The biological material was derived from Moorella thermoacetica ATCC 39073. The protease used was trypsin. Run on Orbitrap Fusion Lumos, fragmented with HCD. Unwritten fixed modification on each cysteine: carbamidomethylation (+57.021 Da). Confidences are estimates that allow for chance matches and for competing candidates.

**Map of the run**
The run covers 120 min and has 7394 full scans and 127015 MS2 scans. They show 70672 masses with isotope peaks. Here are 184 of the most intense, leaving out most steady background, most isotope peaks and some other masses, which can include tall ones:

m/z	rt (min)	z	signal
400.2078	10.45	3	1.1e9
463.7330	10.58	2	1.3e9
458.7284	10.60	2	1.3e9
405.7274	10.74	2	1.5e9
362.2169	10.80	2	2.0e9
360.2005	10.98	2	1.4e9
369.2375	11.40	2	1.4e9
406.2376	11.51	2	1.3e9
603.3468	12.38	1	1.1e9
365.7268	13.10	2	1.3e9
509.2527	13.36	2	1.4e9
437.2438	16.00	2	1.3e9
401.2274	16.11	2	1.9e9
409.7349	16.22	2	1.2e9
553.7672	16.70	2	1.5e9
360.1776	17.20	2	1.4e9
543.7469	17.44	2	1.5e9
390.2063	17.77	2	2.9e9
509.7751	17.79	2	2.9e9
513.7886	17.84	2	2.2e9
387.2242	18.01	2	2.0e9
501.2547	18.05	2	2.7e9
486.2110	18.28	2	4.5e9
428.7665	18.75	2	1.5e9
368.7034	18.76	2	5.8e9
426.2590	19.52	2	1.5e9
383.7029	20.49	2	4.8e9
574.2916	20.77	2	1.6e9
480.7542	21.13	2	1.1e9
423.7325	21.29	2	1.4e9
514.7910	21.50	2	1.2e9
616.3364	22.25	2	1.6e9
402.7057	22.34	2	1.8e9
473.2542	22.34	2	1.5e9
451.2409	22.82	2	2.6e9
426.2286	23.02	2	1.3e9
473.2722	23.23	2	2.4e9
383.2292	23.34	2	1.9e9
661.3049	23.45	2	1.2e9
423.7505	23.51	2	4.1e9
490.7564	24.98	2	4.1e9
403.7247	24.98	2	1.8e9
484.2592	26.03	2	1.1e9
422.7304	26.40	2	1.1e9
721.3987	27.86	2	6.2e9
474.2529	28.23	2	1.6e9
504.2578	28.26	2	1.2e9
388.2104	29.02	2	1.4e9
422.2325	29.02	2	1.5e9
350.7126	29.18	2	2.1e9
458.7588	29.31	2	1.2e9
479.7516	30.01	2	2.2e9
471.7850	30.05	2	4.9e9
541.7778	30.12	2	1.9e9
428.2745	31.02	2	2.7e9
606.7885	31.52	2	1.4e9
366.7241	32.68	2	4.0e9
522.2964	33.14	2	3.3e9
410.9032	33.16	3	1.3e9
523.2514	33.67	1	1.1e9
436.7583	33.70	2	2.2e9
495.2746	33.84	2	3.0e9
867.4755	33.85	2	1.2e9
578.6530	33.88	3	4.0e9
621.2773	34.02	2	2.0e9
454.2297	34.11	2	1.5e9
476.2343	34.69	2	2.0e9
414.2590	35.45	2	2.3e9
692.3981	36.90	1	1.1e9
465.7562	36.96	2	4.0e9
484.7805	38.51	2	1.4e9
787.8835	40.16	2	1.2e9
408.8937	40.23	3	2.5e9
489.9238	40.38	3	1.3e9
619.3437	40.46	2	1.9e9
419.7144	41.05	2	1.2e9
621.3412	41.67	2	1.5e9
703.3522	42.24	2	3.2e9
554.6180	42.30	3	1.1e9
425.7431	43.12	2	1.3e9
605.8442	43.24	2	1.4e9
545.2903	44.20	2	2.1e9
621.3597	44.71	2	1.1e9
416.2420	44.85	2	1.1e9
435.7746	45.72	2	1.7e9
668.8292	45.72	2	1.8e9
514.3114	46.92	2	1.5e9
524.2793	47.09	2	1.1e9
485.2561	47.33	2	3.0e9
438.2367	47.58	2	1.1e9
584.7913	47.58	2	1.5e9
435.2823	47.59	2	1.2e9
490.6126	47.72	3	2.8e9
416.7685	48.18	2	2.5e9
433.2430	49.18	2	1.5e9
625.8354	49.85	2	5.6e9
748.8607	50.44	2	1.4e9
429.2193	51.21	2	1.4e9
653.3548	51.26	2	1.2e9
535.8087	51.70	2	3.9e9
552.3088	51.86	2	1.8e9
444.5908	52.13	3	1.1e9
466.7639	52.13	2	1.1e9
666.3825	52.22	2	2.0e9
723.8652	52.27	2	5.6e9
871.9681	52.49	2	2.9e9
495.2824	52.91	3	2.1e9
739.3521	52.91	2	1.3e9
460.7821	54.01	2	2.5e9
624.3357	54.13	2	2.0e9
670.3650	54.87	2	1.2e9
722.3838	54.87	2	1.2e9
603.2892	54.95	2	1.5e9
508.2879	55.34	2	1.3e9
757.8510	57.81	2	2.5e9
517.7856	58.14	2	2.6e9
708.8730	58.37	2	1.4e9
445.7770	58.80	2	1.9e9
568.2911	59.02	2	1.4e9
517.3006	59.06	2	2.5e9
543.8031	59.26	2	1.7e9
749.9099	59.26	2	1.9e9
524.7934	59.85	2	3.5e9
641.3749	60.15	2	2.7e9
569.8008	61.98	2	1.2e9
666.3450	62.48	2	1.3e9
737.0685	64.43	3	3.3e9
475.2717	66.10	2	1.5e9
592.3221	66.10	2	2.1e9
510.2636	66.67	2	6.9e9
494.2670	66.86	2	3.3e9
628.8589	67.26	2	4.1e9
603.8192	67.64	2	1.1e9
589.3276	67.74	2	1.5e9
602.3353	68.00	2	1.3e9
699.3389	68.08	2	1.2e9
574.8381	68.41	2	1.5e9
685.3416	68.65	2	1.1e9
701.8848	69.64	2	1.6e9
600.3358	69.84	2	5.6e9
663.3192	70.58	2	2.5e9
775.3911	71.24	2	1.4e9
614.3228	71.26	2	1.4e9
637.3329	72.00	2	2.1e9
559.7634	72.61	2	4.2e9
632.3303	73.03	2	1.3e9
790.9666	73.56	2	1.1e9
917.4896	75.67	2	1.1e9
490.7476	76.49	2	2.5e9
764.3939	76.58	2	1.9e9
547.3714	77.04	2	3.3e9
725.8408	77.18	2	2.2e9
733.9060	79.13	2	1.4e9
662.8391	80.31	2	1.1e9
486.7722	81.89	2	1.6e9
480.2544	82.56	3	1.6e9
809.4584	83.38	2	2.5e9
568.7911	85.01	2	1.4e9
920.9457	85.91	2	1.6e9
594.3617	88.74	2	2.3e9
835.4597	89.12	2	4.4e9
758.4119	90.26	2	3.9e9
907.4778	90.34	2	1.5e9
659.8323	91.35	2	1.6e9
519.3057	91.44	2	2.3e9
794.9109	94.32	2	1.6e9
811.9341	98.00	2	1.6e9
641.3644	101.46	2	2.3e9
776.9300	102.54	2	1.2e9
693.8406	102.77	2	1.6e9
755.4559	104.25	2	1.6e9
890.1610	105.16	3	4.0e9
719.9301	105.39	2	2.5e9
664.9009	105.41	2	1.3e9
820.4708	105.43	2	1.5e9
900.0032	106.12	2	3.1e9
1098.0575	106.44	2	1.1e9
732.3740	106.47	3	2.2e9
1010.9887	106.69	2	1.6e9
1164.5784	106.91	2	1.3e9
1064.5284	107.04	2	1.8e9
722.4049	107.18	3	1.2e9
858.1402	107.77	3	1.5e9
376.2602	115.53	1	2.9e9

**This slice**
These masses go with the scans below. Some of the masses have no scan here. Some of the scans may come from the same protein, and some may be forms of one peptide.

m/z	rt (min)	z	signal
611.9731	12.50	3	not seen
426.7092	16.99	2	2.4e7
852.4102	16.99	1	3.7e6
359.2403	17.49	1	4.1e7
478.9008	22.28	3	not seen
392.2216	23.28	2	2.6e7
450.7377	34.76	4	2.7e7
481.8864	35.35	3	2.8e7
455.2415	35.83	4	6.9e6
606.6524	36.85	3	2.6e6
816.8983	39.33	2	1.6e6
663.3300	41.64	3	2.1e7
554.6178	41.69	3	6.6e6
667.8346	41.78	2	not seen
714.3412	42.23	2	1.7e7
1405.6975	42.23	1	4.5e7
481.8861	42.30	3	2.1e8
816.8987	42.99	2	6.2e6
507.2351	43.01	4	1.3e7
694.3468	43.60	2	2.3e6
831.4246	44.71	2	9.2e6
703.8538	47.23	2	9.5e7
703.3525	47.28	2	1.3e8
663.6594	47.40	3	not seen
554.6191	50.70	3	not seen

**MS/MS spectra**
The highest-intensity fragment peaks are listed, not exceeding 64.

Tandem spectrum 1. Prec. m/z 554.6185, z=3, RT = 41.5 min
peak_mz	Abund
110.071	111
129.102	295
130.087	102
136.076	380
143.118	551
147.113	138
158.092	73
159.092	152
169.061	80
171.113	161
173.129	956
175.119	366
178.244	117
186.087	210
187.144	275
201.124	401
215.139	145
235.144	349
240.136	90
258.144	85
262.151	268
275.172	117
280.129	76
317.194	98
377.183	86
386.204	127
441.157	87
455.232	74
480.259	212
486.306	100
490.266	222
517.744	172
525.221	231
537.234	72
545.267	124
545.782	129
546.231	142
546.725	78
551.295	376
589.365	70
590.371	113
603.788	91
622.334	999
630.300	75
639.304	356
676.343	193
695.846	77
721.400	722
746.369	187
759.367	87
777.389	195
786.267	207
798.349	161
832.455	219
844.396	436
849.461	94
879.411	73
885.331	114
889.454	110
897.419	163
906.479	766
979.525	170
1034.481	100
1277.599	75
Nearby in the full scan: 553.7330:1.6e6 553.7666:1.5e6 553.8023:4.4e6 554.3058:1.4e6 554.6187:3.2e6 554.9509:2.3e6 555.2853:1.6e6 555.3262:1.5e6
Candidate peptides:
* GITIATAHVEYETEK [0.99]
Source protein: Elongation factor Tu (tuf, Q2RFP5)
Peak assignments:
143.118 → a2
136.076 → Y immonium
639.304 → y11²⁺
129.102 → y1-H2O
746.369 → y13²⁺
517.744 → y8²⁺
897.419 → y7
171.113 → b2
798.349 → y6
147.113 → y1
110.071 → H immonium
130.087 → y1-NH3
1034.481 → y8
603.788 → y10²⁺
258.144 → y2-H2O
695.846 → y12²⁺
630.300 → y11-H2O²⁺
1277.599 → y11
879.411 → y7-H2O
Looks chimeric with: SLGQVAAYAAR/2 at m/z 553.80, with y1 175.119, b2 201.124, y3 317.194, b4 386.204, y4 480.259, y5 551.295, y6 622.334, y7 721.400, y8 849.461, y9 906.479

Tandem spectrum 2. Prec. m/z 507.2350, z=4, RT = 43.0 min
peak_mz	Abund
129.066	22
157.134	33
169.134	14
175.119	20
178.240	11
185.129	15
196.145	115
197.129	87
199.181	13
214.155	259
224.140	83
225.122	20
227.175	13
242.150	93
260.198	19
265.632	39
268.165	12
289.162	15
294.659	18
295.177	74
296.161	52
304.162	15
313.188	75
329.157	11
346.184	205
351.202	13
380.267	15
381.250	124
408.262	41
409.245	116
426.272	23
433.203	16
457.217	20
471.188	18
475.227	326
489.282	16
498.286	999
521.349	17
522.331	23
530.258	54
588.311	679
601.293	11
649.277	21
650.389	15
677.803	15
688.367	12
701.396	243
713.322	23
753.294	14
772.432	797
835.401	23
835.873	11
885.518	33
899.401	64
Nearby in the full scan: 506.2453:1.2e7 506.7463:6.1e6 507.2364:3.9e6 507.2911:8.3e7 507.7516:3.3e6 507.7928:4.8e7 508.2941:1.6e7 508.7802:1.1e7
Candidate peptides:
* AGGAVPTAYDQIDKAPEER with a calcium ion in place of two protons (+37.947 Da); the site is not settled [0.40]
Source protein: Elongation factor Tu (tuf, Q2RFP5), if the peptide is right
Peak assignments:
530.258 → y4
265.632 → y4²⁺
713.322 → b14²⁺
129.066 → b2
175.119 → y1
433.203 → y3
304.162 → y2
835.873 → y14²⁺
601.293 → y5

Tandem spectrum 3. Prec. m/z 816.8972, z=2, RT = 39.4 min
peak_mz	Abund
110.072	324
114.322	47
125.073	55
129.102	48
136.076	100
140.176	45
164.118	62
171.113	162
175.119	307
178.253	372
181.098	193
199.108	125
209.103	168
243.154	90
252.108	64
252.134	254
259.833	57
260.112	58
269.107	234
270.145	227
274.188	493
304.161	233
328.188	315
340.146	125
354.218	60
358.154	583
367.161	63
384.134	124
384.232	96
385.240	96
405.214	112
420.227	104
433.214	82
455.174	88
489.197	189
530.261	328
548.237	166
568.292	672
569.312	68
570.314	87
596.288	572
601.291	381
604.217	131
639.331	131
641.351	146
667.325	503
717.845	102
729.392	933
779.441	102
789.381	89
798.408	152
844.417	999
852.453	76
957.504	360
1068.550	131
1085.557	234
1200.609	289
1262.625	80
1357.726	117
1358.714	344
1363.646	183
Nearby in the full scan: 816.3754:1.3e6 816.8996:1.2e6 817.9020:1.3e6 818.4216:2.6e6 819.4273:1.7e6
Candidate peptides:
* PTAYDQIDKAPEER [0.99]
Source protein: Elongation factor Tu (tuf, Q2RFP5)
Peak assignments:
844.417 → y7
729.392 → y6
601.291 → y5
957.504 → y8
530.261 → y4
175.119 → y1
1200.609 → b11
252.134 → b3-H2O
1085.557 → y9
304.161 → y2
270.145 → b3
181.098 → b2-H2O
1363.646 → y11
548.237 → b5
171.113 → a2
1068.550 → y9-NH3
199.108 → b2
405.214 → a4
717.845 → y12²⁺
136.076 → Y immonium
789.381 → b7
433.214 → b4

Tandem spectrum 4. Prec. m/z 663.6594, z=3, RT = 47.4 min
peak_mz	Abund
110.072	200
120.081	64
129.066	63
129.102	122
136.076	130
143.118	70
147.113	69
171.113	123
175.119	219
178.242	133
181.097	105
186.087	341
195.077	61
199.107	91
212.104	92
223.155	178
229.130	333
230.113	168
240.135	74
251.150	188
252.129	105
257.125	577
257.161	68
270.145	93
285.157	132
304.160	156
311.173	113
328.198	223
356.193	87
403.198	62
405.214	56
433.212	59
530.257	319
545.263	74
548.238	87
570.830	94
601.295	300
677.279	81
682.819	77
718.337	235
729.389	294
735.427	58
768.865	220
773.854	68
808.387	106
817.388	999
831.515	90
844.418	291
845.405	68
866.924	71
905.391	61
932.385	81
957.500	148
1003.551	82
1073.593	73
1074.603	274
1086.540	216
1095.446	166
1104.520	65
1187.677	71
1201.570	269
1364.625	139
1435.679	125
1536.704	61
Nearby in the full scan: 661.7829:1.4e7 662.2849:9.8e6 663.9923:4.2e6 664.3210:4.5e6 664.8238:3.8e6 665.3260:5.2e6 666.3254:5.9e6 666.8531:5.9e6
Compared with scan 3, the neutral mass is about 356.18 Da heavier. Recurring here: that scan's y1, y2, y4, y5, y6, y7 and y8.
Candidate peptides:
* AGGAVPTAYDQ(+0.98)IDKAPEER [0.99]
Source protein: Elongation factor Tu (tuf, Q2RFP5)
Peak assignments:
817.388 → y14²⁺
257.125 → b4
186.087 → b3
229.130 → a4
530.257 → y4
601.295 → y5
729.389 → y6
844.418 → y7
1201.570 → y10
718.337 → y12²⁺
328.198 → a5
768.865 → y13²⁺
175.119 → y1
1086.540 → y9
304.160 → y2
957.500 → y8
1364.625 → y11
285.157 → int. GGAV
136.076 → Y immonium
1435.679 → y12
171.113 → int. AV
808.387 → y14-H2O²⁺
181.097 → int. PT-H2O
270.145 → int. PTA
199.107 → int. PT
548.238 → int. PTAYD
356.193 → b5
677.279 → int. PTAYDQ(+0.98)
682.819 → y11²⁺
866.924 → y15²⁺
143.118 → int. AV-CO
129.066 → b2
1536.704 → y13
433.212 → int. PTAY

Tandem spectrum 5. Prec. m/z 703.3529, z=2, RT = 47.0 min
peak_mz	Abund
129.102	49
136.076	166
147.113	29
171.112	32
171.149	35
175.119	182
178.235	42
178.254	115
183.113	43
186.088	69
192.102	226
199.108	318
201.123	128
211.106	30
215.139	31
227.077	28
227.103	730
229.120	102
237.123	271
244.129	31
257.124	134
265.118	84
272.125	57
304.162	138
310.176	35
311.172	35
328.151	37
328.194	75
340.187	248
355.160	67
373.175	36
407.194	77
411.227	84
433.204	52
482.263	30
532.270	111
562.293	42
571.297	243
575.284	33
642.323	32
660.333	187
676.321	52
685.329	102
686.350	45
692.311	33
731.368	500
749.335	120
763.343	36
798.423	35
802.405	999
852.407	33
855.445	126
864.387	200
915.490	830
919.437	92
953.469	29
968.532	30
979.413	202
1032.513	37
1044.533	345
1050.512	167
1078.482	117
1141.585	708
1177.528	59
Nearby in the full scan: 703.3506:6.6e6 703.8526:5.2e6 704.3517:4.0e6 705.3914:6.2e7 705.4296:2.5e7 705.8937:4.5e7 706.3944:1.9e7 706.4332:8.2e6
Relative to scan 4, the neutral mass is about 583.27 Da lighter. Recurring here: scan 4's b3 and b4. Moved by the same mass: that scan's y12 to 852.407 (y7 here).
Candidate peptides:
* AGGAVPTAYDQIDK [0.90]
Source protein: Elongation factor Tu (tuf, Q2RFP5)
Peak assignments:
1050.512 → y9
136.076 → Y immonium
257.124 → b4
186.088 → b3
129.102 → y1-H2O
1032.513 → y9-H2O
852.407 → y7
244.129 → y2-H2O
953.469 → y8
147.113 → y1
Looks chimeric with: DGVTLGIGAGQM(+15.99)NR/2 at m/z 702.85, with y1 175.119, b3 272.125, b4 373.175, y6 692.311, y7 749.335, y9 919.437

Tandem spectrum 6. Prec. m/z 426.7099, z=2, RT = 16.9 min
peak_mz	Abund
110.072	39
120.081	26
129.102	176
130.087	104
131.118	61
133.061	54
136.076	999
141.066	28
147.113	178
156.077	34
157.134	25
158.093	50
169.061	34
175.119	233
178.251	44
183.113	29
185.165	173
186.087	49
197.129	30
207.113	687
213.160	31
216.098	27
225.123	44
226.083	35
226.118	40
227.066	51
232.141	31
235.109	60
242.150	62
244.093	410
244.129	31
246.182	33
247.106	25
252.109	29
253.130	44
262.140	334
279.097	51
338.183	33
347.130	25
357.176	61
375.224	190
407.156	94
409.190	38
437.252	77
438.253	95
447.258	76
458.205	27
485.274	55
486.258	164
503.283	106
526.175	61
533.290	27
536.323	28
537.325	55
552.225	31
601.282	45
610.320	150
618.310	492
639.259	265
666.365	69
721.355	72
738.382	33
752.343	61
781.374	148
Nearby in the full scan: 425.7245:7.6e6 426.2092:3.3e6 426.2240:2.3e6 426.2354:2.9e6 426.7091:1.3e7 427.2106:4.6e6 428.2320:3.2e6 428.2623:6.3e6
Candidate peptides:
* AYDQIDK [0.99]
Source protein: Elongation factor Tu (tuf, Q2RFP5)
Peak assignments:
136.076 → Y immonium
207.113 → a2
618.310 → y5
244.093 → int. DQ
262.140 → y2
375.224 → y3
147.113 → y1
129.102 → y1-H2O
486.258 → y4-NH3
781.374 → y6
503.283 → y4
130.087 → y1-NH3
407.156 → int. YDQ
242.150 → int. QI
357.176 → int. DQI
235.109 → b2
485.274 → y4-H2O
279.097 → int. YD
601.282 → y5-NH3
244.129 → y2-H2O
216.098 → int. DQ-CO

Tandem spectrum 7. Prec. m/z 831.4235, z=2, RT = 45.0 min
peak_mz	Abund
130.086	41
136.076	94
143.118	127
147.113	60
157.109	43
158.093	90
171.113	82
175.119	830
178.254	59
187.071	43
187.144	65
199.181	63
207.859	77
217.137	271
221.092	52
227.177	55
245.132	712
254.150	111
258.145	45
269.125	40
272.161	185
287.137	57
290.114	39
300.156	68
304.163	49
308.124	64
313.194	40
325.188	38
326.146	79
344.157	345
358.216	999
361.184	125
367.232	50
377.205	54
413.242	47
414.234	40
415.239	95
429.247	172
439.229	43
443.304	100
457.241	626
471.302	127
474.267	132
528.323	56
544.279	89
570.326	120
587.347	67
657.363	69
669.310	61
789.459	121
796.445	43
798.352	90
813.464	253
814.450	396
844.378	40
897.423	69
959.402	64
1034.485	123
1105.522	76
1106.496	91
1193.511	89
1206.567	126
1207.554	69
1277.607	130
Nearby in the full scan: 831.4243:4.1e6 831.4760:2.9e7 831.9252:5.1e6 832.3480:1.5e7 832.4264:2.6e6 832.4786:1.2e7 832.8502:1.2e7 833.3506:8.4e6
Same neutral mass as scan 1, at another charge, but 3 min later. The peaks in common include that scan's b2, y1, y6, y7, y8 and y11.
Candidate peptides:
* GITIATAHVEYETEK [0.99]
Source protein: Elongation factor Tu (tuf, Q2RFP5)
Peak assignments:
272.161 → b3
1277.607 → y11
143.118 → a2
1206.567 → y10
1034.485 → y8
254.150 → b3-H2O
136.076 → Y immonium
798.352 → y6
171.113 → b2
1105.522 → y9
897.423 → y7
669.310 → y5
147.113 → y1
377.205 → y3
367.232 → b4-H2O
258.145 → y2-H2O
130.086 → y1-NH3
Looks chimeric with: YGSYSFDDEGNPGQK/2 at m/z 832.35, with b2 221.092, b3 308.124, y4 429.247, y8 844.378, y11 1193.511

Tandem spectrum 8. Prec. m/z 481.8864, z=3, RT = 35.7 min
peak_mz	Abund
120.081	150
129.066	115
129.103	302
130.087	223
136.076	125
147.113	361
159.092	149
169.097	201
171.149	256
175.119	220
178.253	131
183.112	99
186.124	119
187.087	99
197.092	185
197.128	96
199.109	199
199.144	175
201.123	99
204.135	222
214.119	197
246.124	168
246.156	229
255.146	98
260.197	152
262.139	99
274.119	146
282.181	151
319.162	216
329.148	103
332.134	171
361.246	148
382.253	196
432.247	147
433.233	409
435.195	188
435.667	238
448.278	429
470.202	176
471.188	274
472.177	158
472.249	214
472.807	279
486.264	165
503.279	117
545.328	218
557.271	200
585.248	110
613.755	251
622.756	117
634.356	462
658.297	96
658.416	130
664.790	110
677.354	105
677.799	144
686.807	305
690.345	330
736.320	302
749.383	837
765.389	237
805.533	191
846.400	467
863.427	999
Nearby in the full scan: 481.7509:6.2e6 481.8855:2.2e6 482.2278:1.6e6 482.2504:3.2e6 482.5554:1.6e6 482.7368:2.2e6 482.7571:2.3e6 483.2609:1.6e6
Candidate peptides:
* AGGAVPTAYDQIDK, carrying a calcium ion in place of two protons (+37.947 Da) at an undetermined site [0.40]
Source protein: Elongation factor Tu (tuf, Q2RFP5), if the peptide is right
Peak assignments:
147.113 → y1
686.807 → y13²⁺
129.103 → y1-H2O
130.087 → y1-NH3
677.799 → y13-H2O²⁺
136.076 → Y immonium
503.279 → y4
129.066 → b2
262.139 → y2
658.297 → y12²⁺

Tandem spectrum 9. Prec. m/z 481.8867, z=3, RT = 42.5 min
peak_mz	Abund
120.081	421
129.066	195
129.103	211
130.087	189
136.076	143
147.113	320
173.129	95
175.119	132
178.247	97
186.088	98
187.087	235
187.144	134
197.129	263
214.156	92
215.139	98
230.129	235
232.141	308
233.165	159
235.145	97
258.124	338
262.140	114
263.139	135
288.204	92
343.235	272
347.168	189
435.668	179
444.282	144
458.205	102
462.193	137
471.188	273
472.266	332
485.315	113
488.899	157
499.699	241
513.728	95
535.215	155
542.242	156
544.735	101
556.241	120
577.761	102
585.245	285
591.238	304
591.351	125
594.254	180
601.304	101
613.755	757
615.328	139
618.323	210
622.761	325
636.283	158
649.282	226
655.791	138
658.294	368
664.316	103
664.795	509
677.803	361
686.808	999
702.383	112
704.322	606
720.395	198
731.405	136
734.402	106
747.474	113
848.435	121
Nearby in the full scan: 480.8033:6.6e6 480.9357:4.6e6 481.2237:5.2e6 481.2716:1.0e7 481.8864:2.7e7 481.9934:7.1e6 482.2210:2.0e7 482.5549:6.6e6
Candidate peptides:
* AGGAVPTAYDQIDK + a calcium ion in place of two protons (+37.947 Da) (site open) [0.40]
Source protein: Elongation factor Tu (tuf, Q2RFP5), if the peptide is right
Peak assignments:
686.808 → y13²⁺
658.294 → y12²⁺
677.803 → y13-H2O²⁺
147.113 → y1
129.103 → y1-H2O
129.066 → b2
130.087 → y1-NH3
136.076 → Y immonium
262.140 → y2
458.205 → y13³⁺
544.735 → y9²⁺
186.088 → b3

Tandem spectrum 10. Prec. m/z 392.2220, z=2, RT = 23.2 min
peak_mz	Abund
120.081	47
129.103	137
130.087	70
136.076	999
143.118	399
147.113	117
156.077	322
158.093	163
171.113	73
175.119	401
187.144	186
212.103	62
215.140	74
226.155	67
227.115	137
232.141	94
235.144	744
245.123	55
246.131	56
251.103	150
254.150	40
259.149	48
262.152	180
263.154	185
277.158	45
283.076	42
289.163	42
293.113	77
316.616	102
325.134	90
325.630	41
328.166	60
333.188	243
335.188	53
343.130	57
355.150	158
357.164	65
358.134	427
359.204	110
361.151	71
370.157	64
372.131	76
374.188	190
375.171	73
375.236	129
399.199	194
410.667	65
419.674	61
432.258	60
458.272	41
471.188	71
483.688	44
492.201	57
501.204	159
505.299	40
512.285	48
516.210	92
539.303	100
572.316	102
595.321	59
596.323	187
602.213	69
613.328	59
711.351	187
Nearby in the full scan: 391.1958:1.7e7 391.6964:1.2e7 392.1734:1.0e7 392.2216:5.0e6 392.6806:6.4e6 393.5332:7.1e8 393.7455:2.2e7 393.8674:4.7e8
Compared with scan 7, the neutral mass is about 878.40 Da lighter. Shared peaks include that scan's b2. Shifted by that mass: that scan's y8 to 156.077 (y1 here), y9 to 227.115 (y2 here), y10 to 328.166 (y3 here), y11 to 399.199 (y4 here).
Candidate peptides:
* GITIATAH [0.90]
Source protein: Elongation factor Tu (tuf, Q2RFP5)
Peak assignments:
143.118 → a2
156.077 → y1
399.199 → y4
227.115 → y2
171.113 → b2
328.166 → y3
595.321 → y6-H2O
613.328 → y6
512.285 → y5
254.150 → b3-H2O

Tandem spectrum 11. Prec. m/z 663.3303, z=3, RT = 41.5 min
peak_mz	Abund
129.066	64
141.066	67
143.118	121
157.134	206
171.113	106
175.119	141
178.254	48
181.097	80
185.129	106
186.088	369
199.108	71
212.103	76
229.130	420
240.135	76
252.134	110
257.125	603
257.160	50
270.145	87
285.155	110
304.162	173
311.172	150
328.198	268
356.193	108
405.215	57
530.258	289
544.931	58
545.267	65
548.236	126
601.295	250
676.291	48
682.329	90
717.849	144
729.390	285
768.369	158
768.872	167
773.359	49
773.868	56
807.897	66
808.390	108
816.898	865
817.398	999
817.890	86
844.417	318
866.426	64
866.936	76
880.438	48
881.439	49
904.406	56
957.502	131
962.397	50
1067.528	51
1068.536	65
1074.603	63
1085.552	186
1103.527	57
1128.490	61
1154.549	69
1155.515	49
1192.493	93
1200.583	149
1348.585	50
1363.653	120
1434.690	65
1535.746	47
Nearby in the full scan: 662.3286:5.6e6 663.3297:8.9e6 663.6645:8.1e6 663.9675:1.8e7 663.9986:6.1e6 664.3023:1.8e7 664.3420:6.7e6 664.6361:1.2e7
Relative to scan 4, this peptide measures about 0.99 Da lighter. Recurring here: that scan's b5, y1, y2, y4, y5, y6, y7 and y8. Moved by the same mass, divided by the ion's charge: scan 4's y9 to 1085.552, y10 to 1200.583, y11 to 1363.653, y11²⁺ to 682.329, y12 to 1434.690.
Candidate peptides:
* AGGAVPTAYDQIDKAPEER [0.99]
Source protein: Elongation factor Tu (tuf, Q2RFP5)
Peak assignments:
817.398 → y14²⁺+i
816.898 → y14²⁺
257.125 → b4
229.130 → a4
186.088 → b3
844.417 → y7
530.258 → y4
729.390 → y6
328.198 → a5
601.295 → y5
1085.552 → y9
304.162 → y2
768.872 → y13²⁺+i
768.369 → y13²⁺
1200.583 → y10
717.849 → y12²⁺
175.119 → y1
957.502 → y8
548.236 → int. PTAYD
143.118 → int. AV-CO
1363.653 → y11
285.155 → int. GGAV
252.134 → int. PTA-H2O
808.390 → y14-NH3²⁺
356.193 → b5
171.113 → int. AV
682.329 → y11²⁺
270.145 → int. PTA
181.097 → int. PT-H2O
866.936 → y15²⁺+i
199.108 → int. PT
807.897 → y14-H2O²⁺
1434.690 → y12
1068.536 → y9-NH3
129.066 → b2
866.426 → y15²⁺
676.291 → int. PTAYDQ
1535.746 → y13

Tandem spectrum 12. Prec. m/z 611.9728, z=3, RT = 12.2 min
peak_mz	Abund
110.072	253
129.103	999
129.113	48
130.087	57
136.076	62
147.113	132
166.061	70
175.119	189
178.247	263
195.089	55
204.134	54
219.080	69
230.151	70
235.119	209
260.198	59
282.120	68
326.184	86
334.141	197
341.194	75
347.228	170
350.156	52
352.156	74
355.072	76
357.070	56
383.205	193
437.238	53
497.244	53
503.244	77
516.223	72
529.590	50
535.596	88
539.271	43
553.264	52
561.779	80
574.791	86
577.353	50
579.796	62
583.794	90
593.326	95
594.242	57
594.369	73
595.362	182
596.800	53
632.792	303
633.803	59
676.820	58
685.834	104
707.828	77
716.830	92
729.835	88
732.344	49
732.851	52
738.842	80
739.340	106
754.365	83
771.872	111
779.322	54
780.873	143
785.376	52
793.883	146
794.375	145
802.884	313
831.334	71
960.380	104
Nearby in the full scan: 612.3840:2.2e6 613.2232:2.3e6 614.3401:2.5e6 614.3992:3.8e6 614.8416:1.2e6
Candidate peptides:
* TKPHVNVGTIGHVDHGK with a calcium ion in place of two protons (+37.947 Da); the site is not settled [0.40]
Source protein: Elongation factor Tu (tuf, Q2RFP5), if the peptide is right
Peak assignments:
129.103 → y1-H2O
802.884 → y15²⁺
110.072 → H immonium
793.883 → y15-H2O²⁺
794.375 → y15-NH3²⁺
147.113 → y1
739.340 → b14-NH3²⁺+i
685.834 → y13²⁺
535.596 → y15³⁺
754.365 → y14²⁺
738.842 → b14-NH3²⁺
503.244 → y14³⁺
341.194 → y3
230.151 → b2
676.820 → y13-H2O²⁺
130.087 → y1-NH3
204.134 → y2

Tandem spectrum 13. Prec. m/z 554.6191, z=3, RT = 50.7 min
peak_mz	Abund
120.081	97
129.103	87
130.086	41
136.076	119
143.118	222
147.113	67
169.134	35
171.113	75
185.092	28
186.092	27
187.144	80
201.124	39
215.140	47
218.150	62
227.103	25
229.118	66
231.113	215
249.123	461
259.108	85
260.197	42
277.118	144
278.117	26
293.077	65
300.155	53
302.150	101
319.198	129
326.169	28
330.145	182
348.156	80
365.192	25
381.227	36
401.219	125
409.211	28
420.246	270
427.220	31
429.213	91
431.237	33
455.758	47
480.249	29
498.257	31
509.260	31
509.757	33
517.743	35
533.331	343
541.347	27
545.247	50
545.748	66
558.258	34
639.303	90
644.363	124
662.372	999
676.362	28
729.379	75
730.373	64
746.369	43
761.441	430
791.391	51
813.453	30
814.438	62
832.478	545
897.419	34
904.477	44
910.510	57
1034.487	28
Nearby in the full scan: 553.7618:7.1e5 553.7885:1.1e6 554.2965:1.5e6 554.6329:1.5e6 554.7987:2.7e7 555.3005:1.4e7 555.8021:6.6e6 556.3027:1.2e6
The same precursor as scan 1, but 9 min later. Recurring here: that scan's b2, y1, y7, y8, y8²⁺, y11²⁺ and y13²⁺.
Candidate peptides:
* GITIATAHVEYETEK [0.90]
Source protein: Elongation factor Tu (tuf, Q2RFP5)
Peak assignments:
143.118 → a2
136.076 → Y immonium
639.303 → y11²⁺
129.103 → y1-H2O
171.113 → b2
147.113 → y1
746.369 → y13²⁺
130.086 → y1-NH3
517.743 → y8²⁺
897.419 → y7
1034.487 → y8
Looks chimeric with: EFAVEITTAK/2 at m/z 554.80, with y2 218.150, b2 277.118, y3 319.198, b3 348.156, y4 420.246, y5 533.331, y6 662.372, y7 761.441, y8 832.478

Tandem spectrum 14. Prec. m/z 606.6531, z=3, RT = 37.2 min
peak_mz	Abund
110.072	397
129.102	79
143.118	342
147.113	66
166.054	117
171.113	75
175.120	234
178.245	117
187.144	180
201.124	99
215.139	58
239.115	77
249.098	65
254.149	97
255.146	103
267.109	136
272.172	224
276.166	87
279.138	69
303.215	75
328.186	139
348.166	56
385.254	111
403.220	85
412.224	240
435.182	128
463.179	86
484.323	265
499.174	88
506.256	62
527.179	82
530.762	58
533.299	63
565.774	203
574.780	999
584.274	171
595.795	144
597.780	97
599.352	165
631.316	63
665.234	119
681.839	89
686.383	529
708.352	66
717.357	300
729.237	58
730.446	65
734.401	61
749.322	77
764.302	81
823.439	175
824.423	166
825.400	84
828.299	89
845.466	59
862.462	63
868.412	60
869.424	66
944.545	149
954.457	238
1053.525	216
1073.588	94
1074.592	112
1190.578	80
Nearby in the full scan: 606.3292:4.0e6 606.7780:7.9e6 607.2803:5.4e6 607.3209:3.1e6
Compared with scan 13, this peptide measures about 156.10 Da heavier. Recurring here: that scan's b2. Moved by the same mass, divided by the ion's charge: that scan's y1 to 303.215 (y2 here), y7 to 1053.525 (y8 here), y8 to 1190.578 (y9 here), y8²⁺ to 595.795 (y9²⁺ here), y11²⁺ to 717.357 (y12²⁺ here).
Candidate peptides:
* GITIATAHVEYETEKR [0.99]
Source protein: Elongation factor Tu (tuf, Q2RFP5)
Peak assignments:
110.072 → H immonium
143.118 → a2
717.357 → y12²⁺
954.457 → y7
175.120 → y1
1053.525 → y8
824.423 → y14²⁺
595.795 → y9²⁺
254.149 → b3-H2O
681.839 → y11²⁺
1190.578 → y9
171.113 → b2
303.215 → y2
708.352 → y12-H2O²⁺
631.316 → y10²⁺

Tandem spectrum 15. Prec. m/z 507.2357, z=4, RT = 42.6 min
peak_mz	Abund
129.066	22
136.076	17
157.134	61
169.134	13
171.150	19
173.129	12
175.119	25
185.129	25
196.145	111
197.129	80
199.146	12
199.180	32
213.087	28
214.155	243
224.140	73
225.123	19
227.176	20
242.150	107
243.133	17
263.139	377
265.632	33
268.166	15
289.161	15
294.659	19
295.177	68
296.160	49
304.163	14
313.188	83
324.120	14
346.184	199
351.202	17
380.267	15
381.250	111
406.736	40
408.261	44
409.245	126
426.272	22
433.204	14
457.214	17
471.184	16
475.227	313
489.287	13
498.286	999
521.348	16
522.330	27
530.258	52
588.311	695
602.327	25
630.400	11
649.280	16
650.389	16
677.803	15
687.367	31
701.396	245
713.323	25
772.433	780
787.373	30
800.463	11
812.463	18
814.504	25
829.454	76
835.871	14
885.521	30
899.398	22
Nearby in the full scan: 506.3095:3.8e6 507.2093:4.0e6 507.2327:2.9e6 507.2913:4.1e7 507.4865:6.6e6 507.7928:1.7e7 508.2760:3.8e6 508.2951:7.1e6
Candidate peptides:
* AGGAVPTAYDQIDKAPEER plus a calcium ion in place of two protons (+37.947 Da), site not determined [0.40]
Source protein: Elongation factor Tu (tuf, Q2RFP5), if the peptide is right
Peak assignments:
530.258 → y4
265.632 → y4²⁺
175.119 → y1
713.323 → b14²⁺
129.066 → b2
136.076 → Y immonium
304.163 → y2
835.871 → y14²⁺
433.204 → y3

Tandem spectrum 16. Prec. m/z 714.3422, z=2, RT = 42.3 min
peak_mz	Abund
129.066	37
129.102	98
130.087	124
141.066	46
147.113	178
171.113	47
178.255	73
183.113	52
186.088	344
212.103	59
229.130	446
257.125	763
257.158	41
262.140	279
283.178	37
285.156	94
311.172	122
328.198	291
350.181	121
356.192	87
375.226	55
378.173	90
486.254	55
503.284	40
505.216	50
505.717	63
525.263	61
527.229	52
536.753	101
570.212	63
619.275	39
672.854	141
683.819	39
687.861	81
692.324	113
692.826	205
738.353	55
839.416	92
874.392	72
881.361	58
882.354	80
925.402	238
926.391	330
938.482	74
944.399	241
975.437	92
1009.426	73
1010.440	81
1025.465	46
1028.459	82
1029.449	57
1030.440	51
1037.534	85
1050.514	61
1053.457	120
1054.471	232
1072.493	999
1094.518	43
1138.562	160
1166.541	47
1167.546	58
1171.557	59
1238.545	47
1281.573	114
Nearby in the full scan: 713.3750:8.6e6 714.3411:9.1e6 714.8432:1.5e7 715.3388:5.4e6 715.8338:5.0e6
Against scan 5, this peptide measures about 21.98 Da heavier. The peaks in common include that scan's b3, b4 and y1. Shifted by that mass: that scan's y7 to 874.392, y8 to 975.437, y9 to 1072.493.
Candidate peptides:
* AGGAVPTAYDQIDK plus a sodium ion in place of a proton (+21.982 Da), site not determined [0.90]
Source protein: Elongation factor Tu (tuf, Q2RFP5)
Peak assignments:
1072.493 → y9
257.125 → b4
229.130 → a4
186.088 → b3
328.198 → a5
262.140 → y2
925.402 → b10
1054.471 → y9-H2O
147.113 → y1
130.087 → y1-NH3
1053.457 → b11
1281.573 → b13
536.753 → y9²⁺
129.102 → y1-H2O
285.156 → int. GGAV
975.437 → y8
356.192 → b5
874.392 → y7
1171.557 → y10
1167.546 → b12+i
375.226 → y3
486.254 → y4-NH3
171.113 → int. AV
1166.541 → b12
1025.465 → a11
503.284 → y4
129.066 → b2

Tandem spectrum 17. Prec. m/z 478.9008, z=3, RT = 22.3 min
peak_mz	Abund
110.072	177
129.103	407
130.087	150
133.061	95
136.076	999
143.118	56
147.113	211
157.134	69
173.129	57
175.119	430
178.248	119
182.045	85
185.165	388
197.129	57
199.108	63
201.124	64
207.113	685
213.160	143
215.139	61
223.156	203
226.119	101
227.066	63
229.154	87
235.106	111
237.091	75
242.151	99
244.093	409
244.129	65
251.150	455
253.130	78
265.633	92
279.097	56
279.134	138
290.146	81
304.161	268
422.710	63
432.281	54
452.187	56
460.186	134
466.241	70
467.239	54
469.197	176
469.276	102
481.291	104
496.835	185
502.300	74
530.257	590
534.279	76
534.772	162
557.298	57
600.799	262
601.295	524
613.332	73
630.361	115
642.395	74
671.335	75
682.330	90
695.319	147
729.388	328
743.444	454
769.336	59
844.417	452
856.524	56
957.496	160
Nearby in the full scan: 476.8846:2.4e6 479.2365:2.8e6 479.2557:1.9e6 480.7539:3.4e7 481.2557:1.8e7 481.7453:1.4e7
Compared with scan 3, this peptide measures about 198.10 Da lighter. Recurring here: that scan's y1, y2, y4, y5, y6, y7 and y8.
Candidate peptides:
* AYDQIDKAPEER [0.99]
Source protein: Elongation factor Tu (tuf, Q2RFP5)
Peak assignments:
136.076 → Y immonium
207.113 → a2
530.257 → y4
601.295 → y5
844.417 → y7
175.119 → y1
244.093 → int. DQ
729.388 → y6
304.161 → y2
600.799 → y10²⁺
534.772 → y9-NH3²⁺
957.496 → y8
460.186 → b4-H2O
235.106 → b2
242.151 → int. QI
265.633 → y4²⁺
682.330 → y11²⁺
534.279 → y9-H2O²⁺
244.129 → int. DK
422.710 → y7²⁺
279.097 → int. YD

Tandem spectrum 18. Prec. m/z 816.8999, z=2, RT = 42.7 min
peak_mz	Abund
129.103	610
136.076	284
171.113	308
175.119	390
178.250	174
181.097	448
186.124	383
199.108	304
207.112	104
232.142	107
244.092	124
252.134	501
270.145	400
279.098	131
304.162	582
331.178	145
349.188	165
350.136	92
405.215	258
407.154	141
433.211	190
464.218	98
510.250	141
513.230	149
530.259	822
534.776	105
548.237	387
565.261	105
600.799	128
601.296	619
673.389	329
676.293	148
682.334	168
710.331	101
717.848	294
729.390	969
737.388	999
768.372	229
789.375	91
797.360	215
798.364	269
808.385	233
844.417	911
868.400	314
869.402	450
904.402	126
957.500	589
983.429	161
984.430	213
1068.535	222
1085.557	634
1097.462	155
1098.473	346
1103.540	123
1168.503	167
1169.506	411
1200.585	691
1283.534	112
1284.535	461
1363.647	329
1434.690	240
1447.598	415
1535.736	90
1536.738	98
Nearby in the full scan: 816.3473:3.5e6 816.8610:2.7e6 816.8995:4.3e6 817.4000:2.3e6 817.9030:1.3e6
Same precursor as scan 3, but 3 min later. Recurring here: that scan's y4, y5, y6, y7, y8, y9, y11 and y12²⁺.
Candidate peptides:
* PTAYDQIDKAPEER [0.99]
Source protein: Elongation factor Tu (tuf, Q2RFP5)
Peak assignments:
729.390 → y6
844.417 → y7
530.259 → y4
1200.585 → b11
1085.557 → y9
601.296 → y5
957.500 → y8
304.162 → y2
252.134 → b3-H2O
181.097 → b2-H2O
270.145 → b3
175.119 → y1
548.237 → b5
1363.647 → y11
171.113 → a2
199.108 → b2
717.848 → y12²⁺
136.076 → Y immonium
405.215 → a4
1434.690 → y12
808.385 → parent-NH3²⁺
768.372 → y13²⁺
1068.535 → y9-NH3
433.211 → b4
682.334 → y11²⁺
513.230 → y4-NH3
676.293 → b6
407.154 → int. YDQ
279.098 → int. YD
600.799 → b11²⁺
904.402 → b8
244.092 → int. DQ
1103.540 → b10
534.776 → y9-NH3²⁺
1536.738 → y13+i
350.136 → int. AYD
789.375 → b7
1535.736 → y13

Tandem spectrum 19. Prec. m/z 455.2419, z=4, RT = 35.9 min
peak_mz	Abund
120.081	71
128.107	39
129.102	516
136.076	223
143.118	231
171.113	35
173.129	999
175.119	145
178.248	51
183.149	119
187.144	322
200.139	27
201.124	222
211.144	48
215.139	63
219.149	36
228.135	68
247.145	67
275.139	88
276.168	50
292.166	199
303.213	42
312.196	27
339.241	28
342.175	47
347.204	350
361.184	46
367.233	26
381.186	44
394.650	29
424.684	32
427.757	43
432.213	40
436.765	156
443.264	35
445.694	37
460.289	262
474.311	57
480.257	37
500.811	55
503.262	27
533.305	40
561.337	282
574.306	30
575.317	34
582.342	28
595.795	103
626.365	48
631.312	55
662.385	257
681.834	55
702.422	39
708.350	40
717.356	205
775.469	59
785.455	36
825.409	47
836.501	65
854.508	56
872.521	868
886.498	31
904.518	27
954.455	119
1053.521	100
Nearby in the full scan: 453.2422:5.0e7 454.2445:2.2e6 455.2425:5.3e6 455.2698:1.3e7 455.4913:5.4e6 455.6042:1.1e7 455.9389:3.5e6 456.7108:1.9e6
The same neutral mass as scan 14, in a different charge state. Recurring here: scan 14's y1, y2, y7, y8, y9²⁺, y10²⁺, y11²⁺ and y12²⁺.
Candidate peptides:
* GITIATAHVEYETEKR [0.99]
Source protein: Elongation factor Tu (tuf, Q2RFP5)
Peak assignments:
143.118 → a2
136.076 → Y immonium
717.356 → y12²⁺
175.119 → y1
954.455 → y7
595.795 → y9²⁺
1053.521 → y8
681.834 → y11²⁺
631.312 → y10²⁺
825.409 → y6
303.213 → y2
533.305 → y4
708.350 → y12-H2O²⁺
171.113 → b2
367.233 → b4-H2O

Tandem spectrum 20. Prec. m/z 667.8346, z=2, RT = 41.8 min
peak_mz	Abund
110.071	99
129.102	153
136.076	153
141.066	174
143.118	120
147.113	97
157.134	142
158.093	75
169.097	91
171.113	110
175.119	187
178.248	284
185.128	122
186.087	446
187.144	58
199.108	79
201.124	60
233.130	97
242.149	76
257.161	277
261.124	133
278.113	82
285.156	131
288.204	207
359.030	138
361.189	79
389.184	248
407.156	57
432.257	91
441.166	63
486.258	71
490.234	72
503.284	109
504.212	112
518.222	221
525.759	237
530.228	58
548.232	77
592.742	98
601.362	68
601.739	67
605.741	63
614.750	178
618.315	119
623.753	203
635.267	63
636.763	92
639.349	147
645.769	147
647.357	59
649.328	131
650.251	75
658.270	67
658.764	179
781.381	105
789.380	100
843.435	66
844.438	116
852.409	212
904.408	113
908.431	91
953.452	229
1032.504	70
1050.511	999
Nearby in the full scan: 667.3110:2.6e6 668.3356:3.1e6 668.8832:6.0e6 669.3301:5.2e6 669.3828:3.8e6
Against scan 5, this peptide measures about 71.04 Da lighter. Shared peaks include that scan's y1, y7, y8 and y9. Shifted by that mass: scan 5's b4 to 186.087 (b3 here).
Candidate peptides:
* GGAVPTAYDQIDK [0.99]
Source protein: Elongation factor Tu (tuf, Q2RFP5)
Peak assignments:
1050.511 → y9
186.087 → b3
257.161 → a4
525.759 → y9²⁺
953.452 → y8
852.409 → y7
129.102 → y1-H2O
136.076 → Y immonium
285.156 → b4
618.315 → y5
503.284 → y4
781.381 → y6
147.113 → y1
548.232 → int. PTAYD
158.093 → a3
486.258 → y4-NH3
1032.504 → y9-H2O
407.156 → int. YDQ

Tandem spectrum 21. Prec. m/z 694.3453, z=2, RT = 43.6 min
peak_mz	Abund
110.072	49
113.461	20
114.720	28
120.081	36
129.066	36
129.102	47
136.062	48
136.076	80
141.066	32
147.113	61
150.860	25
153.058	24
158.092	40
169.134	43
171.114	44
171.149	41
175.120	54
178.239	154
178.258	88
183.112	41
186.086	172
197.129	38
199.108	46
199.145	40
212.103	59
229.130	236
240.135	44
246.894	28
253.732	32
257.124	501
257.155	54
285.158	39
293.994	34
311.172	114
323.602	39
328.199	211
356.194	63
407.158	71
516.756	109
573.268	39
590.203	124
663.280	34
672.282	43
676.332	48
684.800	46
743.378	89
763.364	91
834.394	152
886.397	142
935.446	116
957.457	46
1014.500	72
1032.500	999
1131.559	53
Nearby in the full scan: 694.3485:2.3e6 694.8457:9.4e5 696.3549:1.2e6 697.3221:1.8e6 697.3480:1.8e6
Candidate peptides:
* AGGAVPTAYDQID(-18.01)K [0.45]
* AGGAVPTAYD(-18.01)QIDK [0.45]
Same sequence; the site is what is uncertain.
Source protein: Elongation factor Tu (tuf, Q2RFP5)
Peak assignments, taking the likeliest candidate:
1032.500 → y9
257.124 → b4
229.130 → a4
328.199 → a5
186.086 → b3
834.394 → y7
935.446 → y8
516.756 → y9²⁺
763.364 → y6
136.076 → Y immonium
1014.500 → y9-H2O
407.158 → int. YDQ
356.194 → b5
147.113 → y1
1131.559 → y10
129.102 → y1-H2O
199.108 → int. PT
171.114 → int. AV
169.134 → int. VP-CO
158.092 → a3
285.158 → int. GGAV
197.129 → int. VP
129.066 → b2

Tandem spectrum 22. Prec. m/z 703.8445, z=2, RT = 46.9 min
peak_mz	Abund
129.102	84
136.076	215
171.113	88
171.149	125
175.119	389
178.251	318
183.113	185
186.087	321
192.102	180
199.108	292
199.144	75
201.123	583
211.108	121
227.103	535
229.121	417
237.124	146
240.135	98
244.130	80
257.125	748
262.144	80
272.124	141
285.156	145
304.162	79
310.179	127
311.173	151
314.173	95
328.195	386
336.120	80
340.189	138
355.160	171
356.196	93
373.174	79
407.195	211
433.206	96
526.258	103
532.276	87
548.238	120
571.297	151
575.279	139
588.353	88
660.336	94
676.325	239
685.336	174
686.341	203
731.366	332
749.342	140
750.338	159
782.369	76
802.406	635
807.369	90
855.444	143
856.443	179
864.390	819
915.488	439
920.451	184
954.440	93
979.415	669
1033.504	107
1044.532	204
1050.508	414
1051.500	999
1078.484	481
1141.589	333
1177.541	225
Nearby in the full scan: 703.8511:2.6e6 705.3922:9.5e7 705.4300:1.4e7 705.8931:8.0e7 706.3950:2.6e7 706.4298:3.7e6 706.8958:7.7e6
Against scan 5, this peptide measures about 0.98 Da heavier. The peaks in common include that scan's b3 and b4. Shifted by that mass: scan 5's y8 to 954.440, y9 to 1051.500.
Candidate peptides:
* AGGAVPTAYDQ(+0.98)IDK [0.75]
Source protein: Elongation factor Tu (tuf, Q2RFP5), if the peptide is right
Peak assignments:
1051.500 → y9
257.125 → b4
186.087 → b3
136.076 → Y immonium
1033.504 → y9-H2O
526.258 → y9²⁺
356.196 → b5
954.440 → y8
129.102 → y1-H2O
244.130 → y2-H2O
262.144 → y2
782.369 → y6

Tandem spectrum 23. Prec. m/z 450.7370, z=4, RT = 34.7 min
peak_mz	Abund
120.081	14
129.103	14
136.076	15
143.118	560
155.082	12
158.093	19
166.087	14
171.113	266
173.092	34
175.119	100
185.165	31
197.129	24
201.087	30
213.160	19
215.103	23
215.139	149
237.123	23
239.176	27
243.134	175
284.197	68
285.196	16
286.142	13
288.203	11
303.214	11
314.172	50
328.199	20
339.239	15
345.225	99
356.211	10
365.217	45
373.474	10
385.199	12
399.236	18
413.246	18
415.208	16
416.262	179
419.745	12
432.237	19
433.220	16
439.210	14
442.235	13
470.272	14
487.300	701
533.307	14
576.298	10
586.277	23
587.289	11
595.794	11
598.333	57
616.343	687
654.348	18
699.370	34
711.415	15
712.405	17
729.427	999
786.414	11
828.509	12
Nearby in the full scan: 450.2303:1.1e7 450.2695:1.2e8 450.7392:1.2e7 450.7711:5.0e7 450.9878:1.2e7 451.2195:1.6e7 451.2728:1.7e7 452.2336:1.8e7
Candidate peptides:
* GIT(-18.01)IATAHVEYETEKR [0.20]
* GITIAT(-18.01)AHVEYETEKR [0.15]
Same sequence; the site is what is uncertain.
Source protein: Elongation factor Tu (tuf, Q2RFP5), if the peptide is right
Peak assignments, taking the likeliest candidate:
143.118 → a2
171.113 → b2
175.119 → y1
158.093 → y1-NH3
136.076 → Y immonium
533.307 → y4
303.214 → y2
595.794 → y9²⁺

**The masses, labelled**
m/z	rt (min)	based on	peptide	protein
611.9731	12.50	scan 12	TKPHVNVGTIGHVDHGK with a calcium ion in place of two protons (+37.947 Da) (unlocalised) (only a guess)	tuf, if the peptide is right
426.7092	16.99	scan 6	AYDQIDK	tuf
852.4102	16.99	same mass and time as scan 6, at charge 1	AYDQIDK	tuf
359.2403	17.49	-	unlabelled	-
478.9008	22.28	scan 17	AYDQIDKAPEER	tuf
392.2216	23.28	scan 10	GITIATAH	tuf
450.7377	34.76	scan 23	GIT(-18.01)IATAHVEYETEKR (only a guess)	tuf, if the peptide is right
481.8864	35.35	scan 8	AGGAVPTAYDQIDK + a calcium ion in place of two protons (+37.947 Da) (site open) (only a guess)	tuf, if the peptide is right
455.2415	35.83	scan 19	GITIATAHVEYETEKR	tuf
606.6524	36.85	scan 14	GITIATAHVEYETEKR	tuf
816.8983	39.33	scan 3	PTAYDQIDKAPEER	tuf
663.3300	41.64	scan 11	AGGAVPTAYDQIDKAPEER	tuf
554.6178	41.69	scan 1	GITIATAHVEYETEK	tuf
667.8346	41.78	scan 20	GGAVPTAYDQIDK	tuf
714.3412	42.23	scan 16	AGGAVPTAYDQIDK with a sodium ion in place of a proton (+21.982 Da); the site is not settled	tuf
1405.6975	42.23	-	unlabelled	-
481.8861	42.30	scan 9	AGGAVPTAYDQIDK, carrying a calcium ion in place of two protons (+37.947 Da) at an undetermined site (only a guess)	tuf, if the peptide is right
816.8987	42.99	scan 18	PTAYDQIDKAPEER	tuf
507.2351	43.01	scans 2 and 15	AGGAVPTAYDQIDKAPEER, carrying a calcium ion in place of two protons (+37.947 Da) at an undetermined site (only a guess)	tuf, if the peptide is right
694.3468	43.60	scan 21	AGGAVPTAYDQID(-18.01)K (site uncertain)	tuf
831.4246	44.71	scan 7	GITIATAHVEYETEK	tuf
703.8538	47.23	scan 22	AGGAVPTAYDQ(+0.98)IDK (uncertain)	tuf, if the peptide is right
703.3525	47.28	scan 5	AGGAVPTAYDQIDK	tuf
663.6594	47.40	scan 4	AGGAVPTAYDQ(+0.98)IDKAPEER	tuf
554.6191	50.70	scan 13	GITIATAHVEYETEK	tuf

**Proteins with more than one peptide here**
- Scans 1, 3, 4, 5, 6, 7, 10, 11, 13, 14, 16, 17, 18, 19, 20 and 21: 9 peptides of Elongation factor Tu (tuf, Q2RFP5). These scans cover residues 39-57 and 60-75 of its 400 residues. Scans 2, 8, 9, 12, 15, 22 and 23 may belong here too.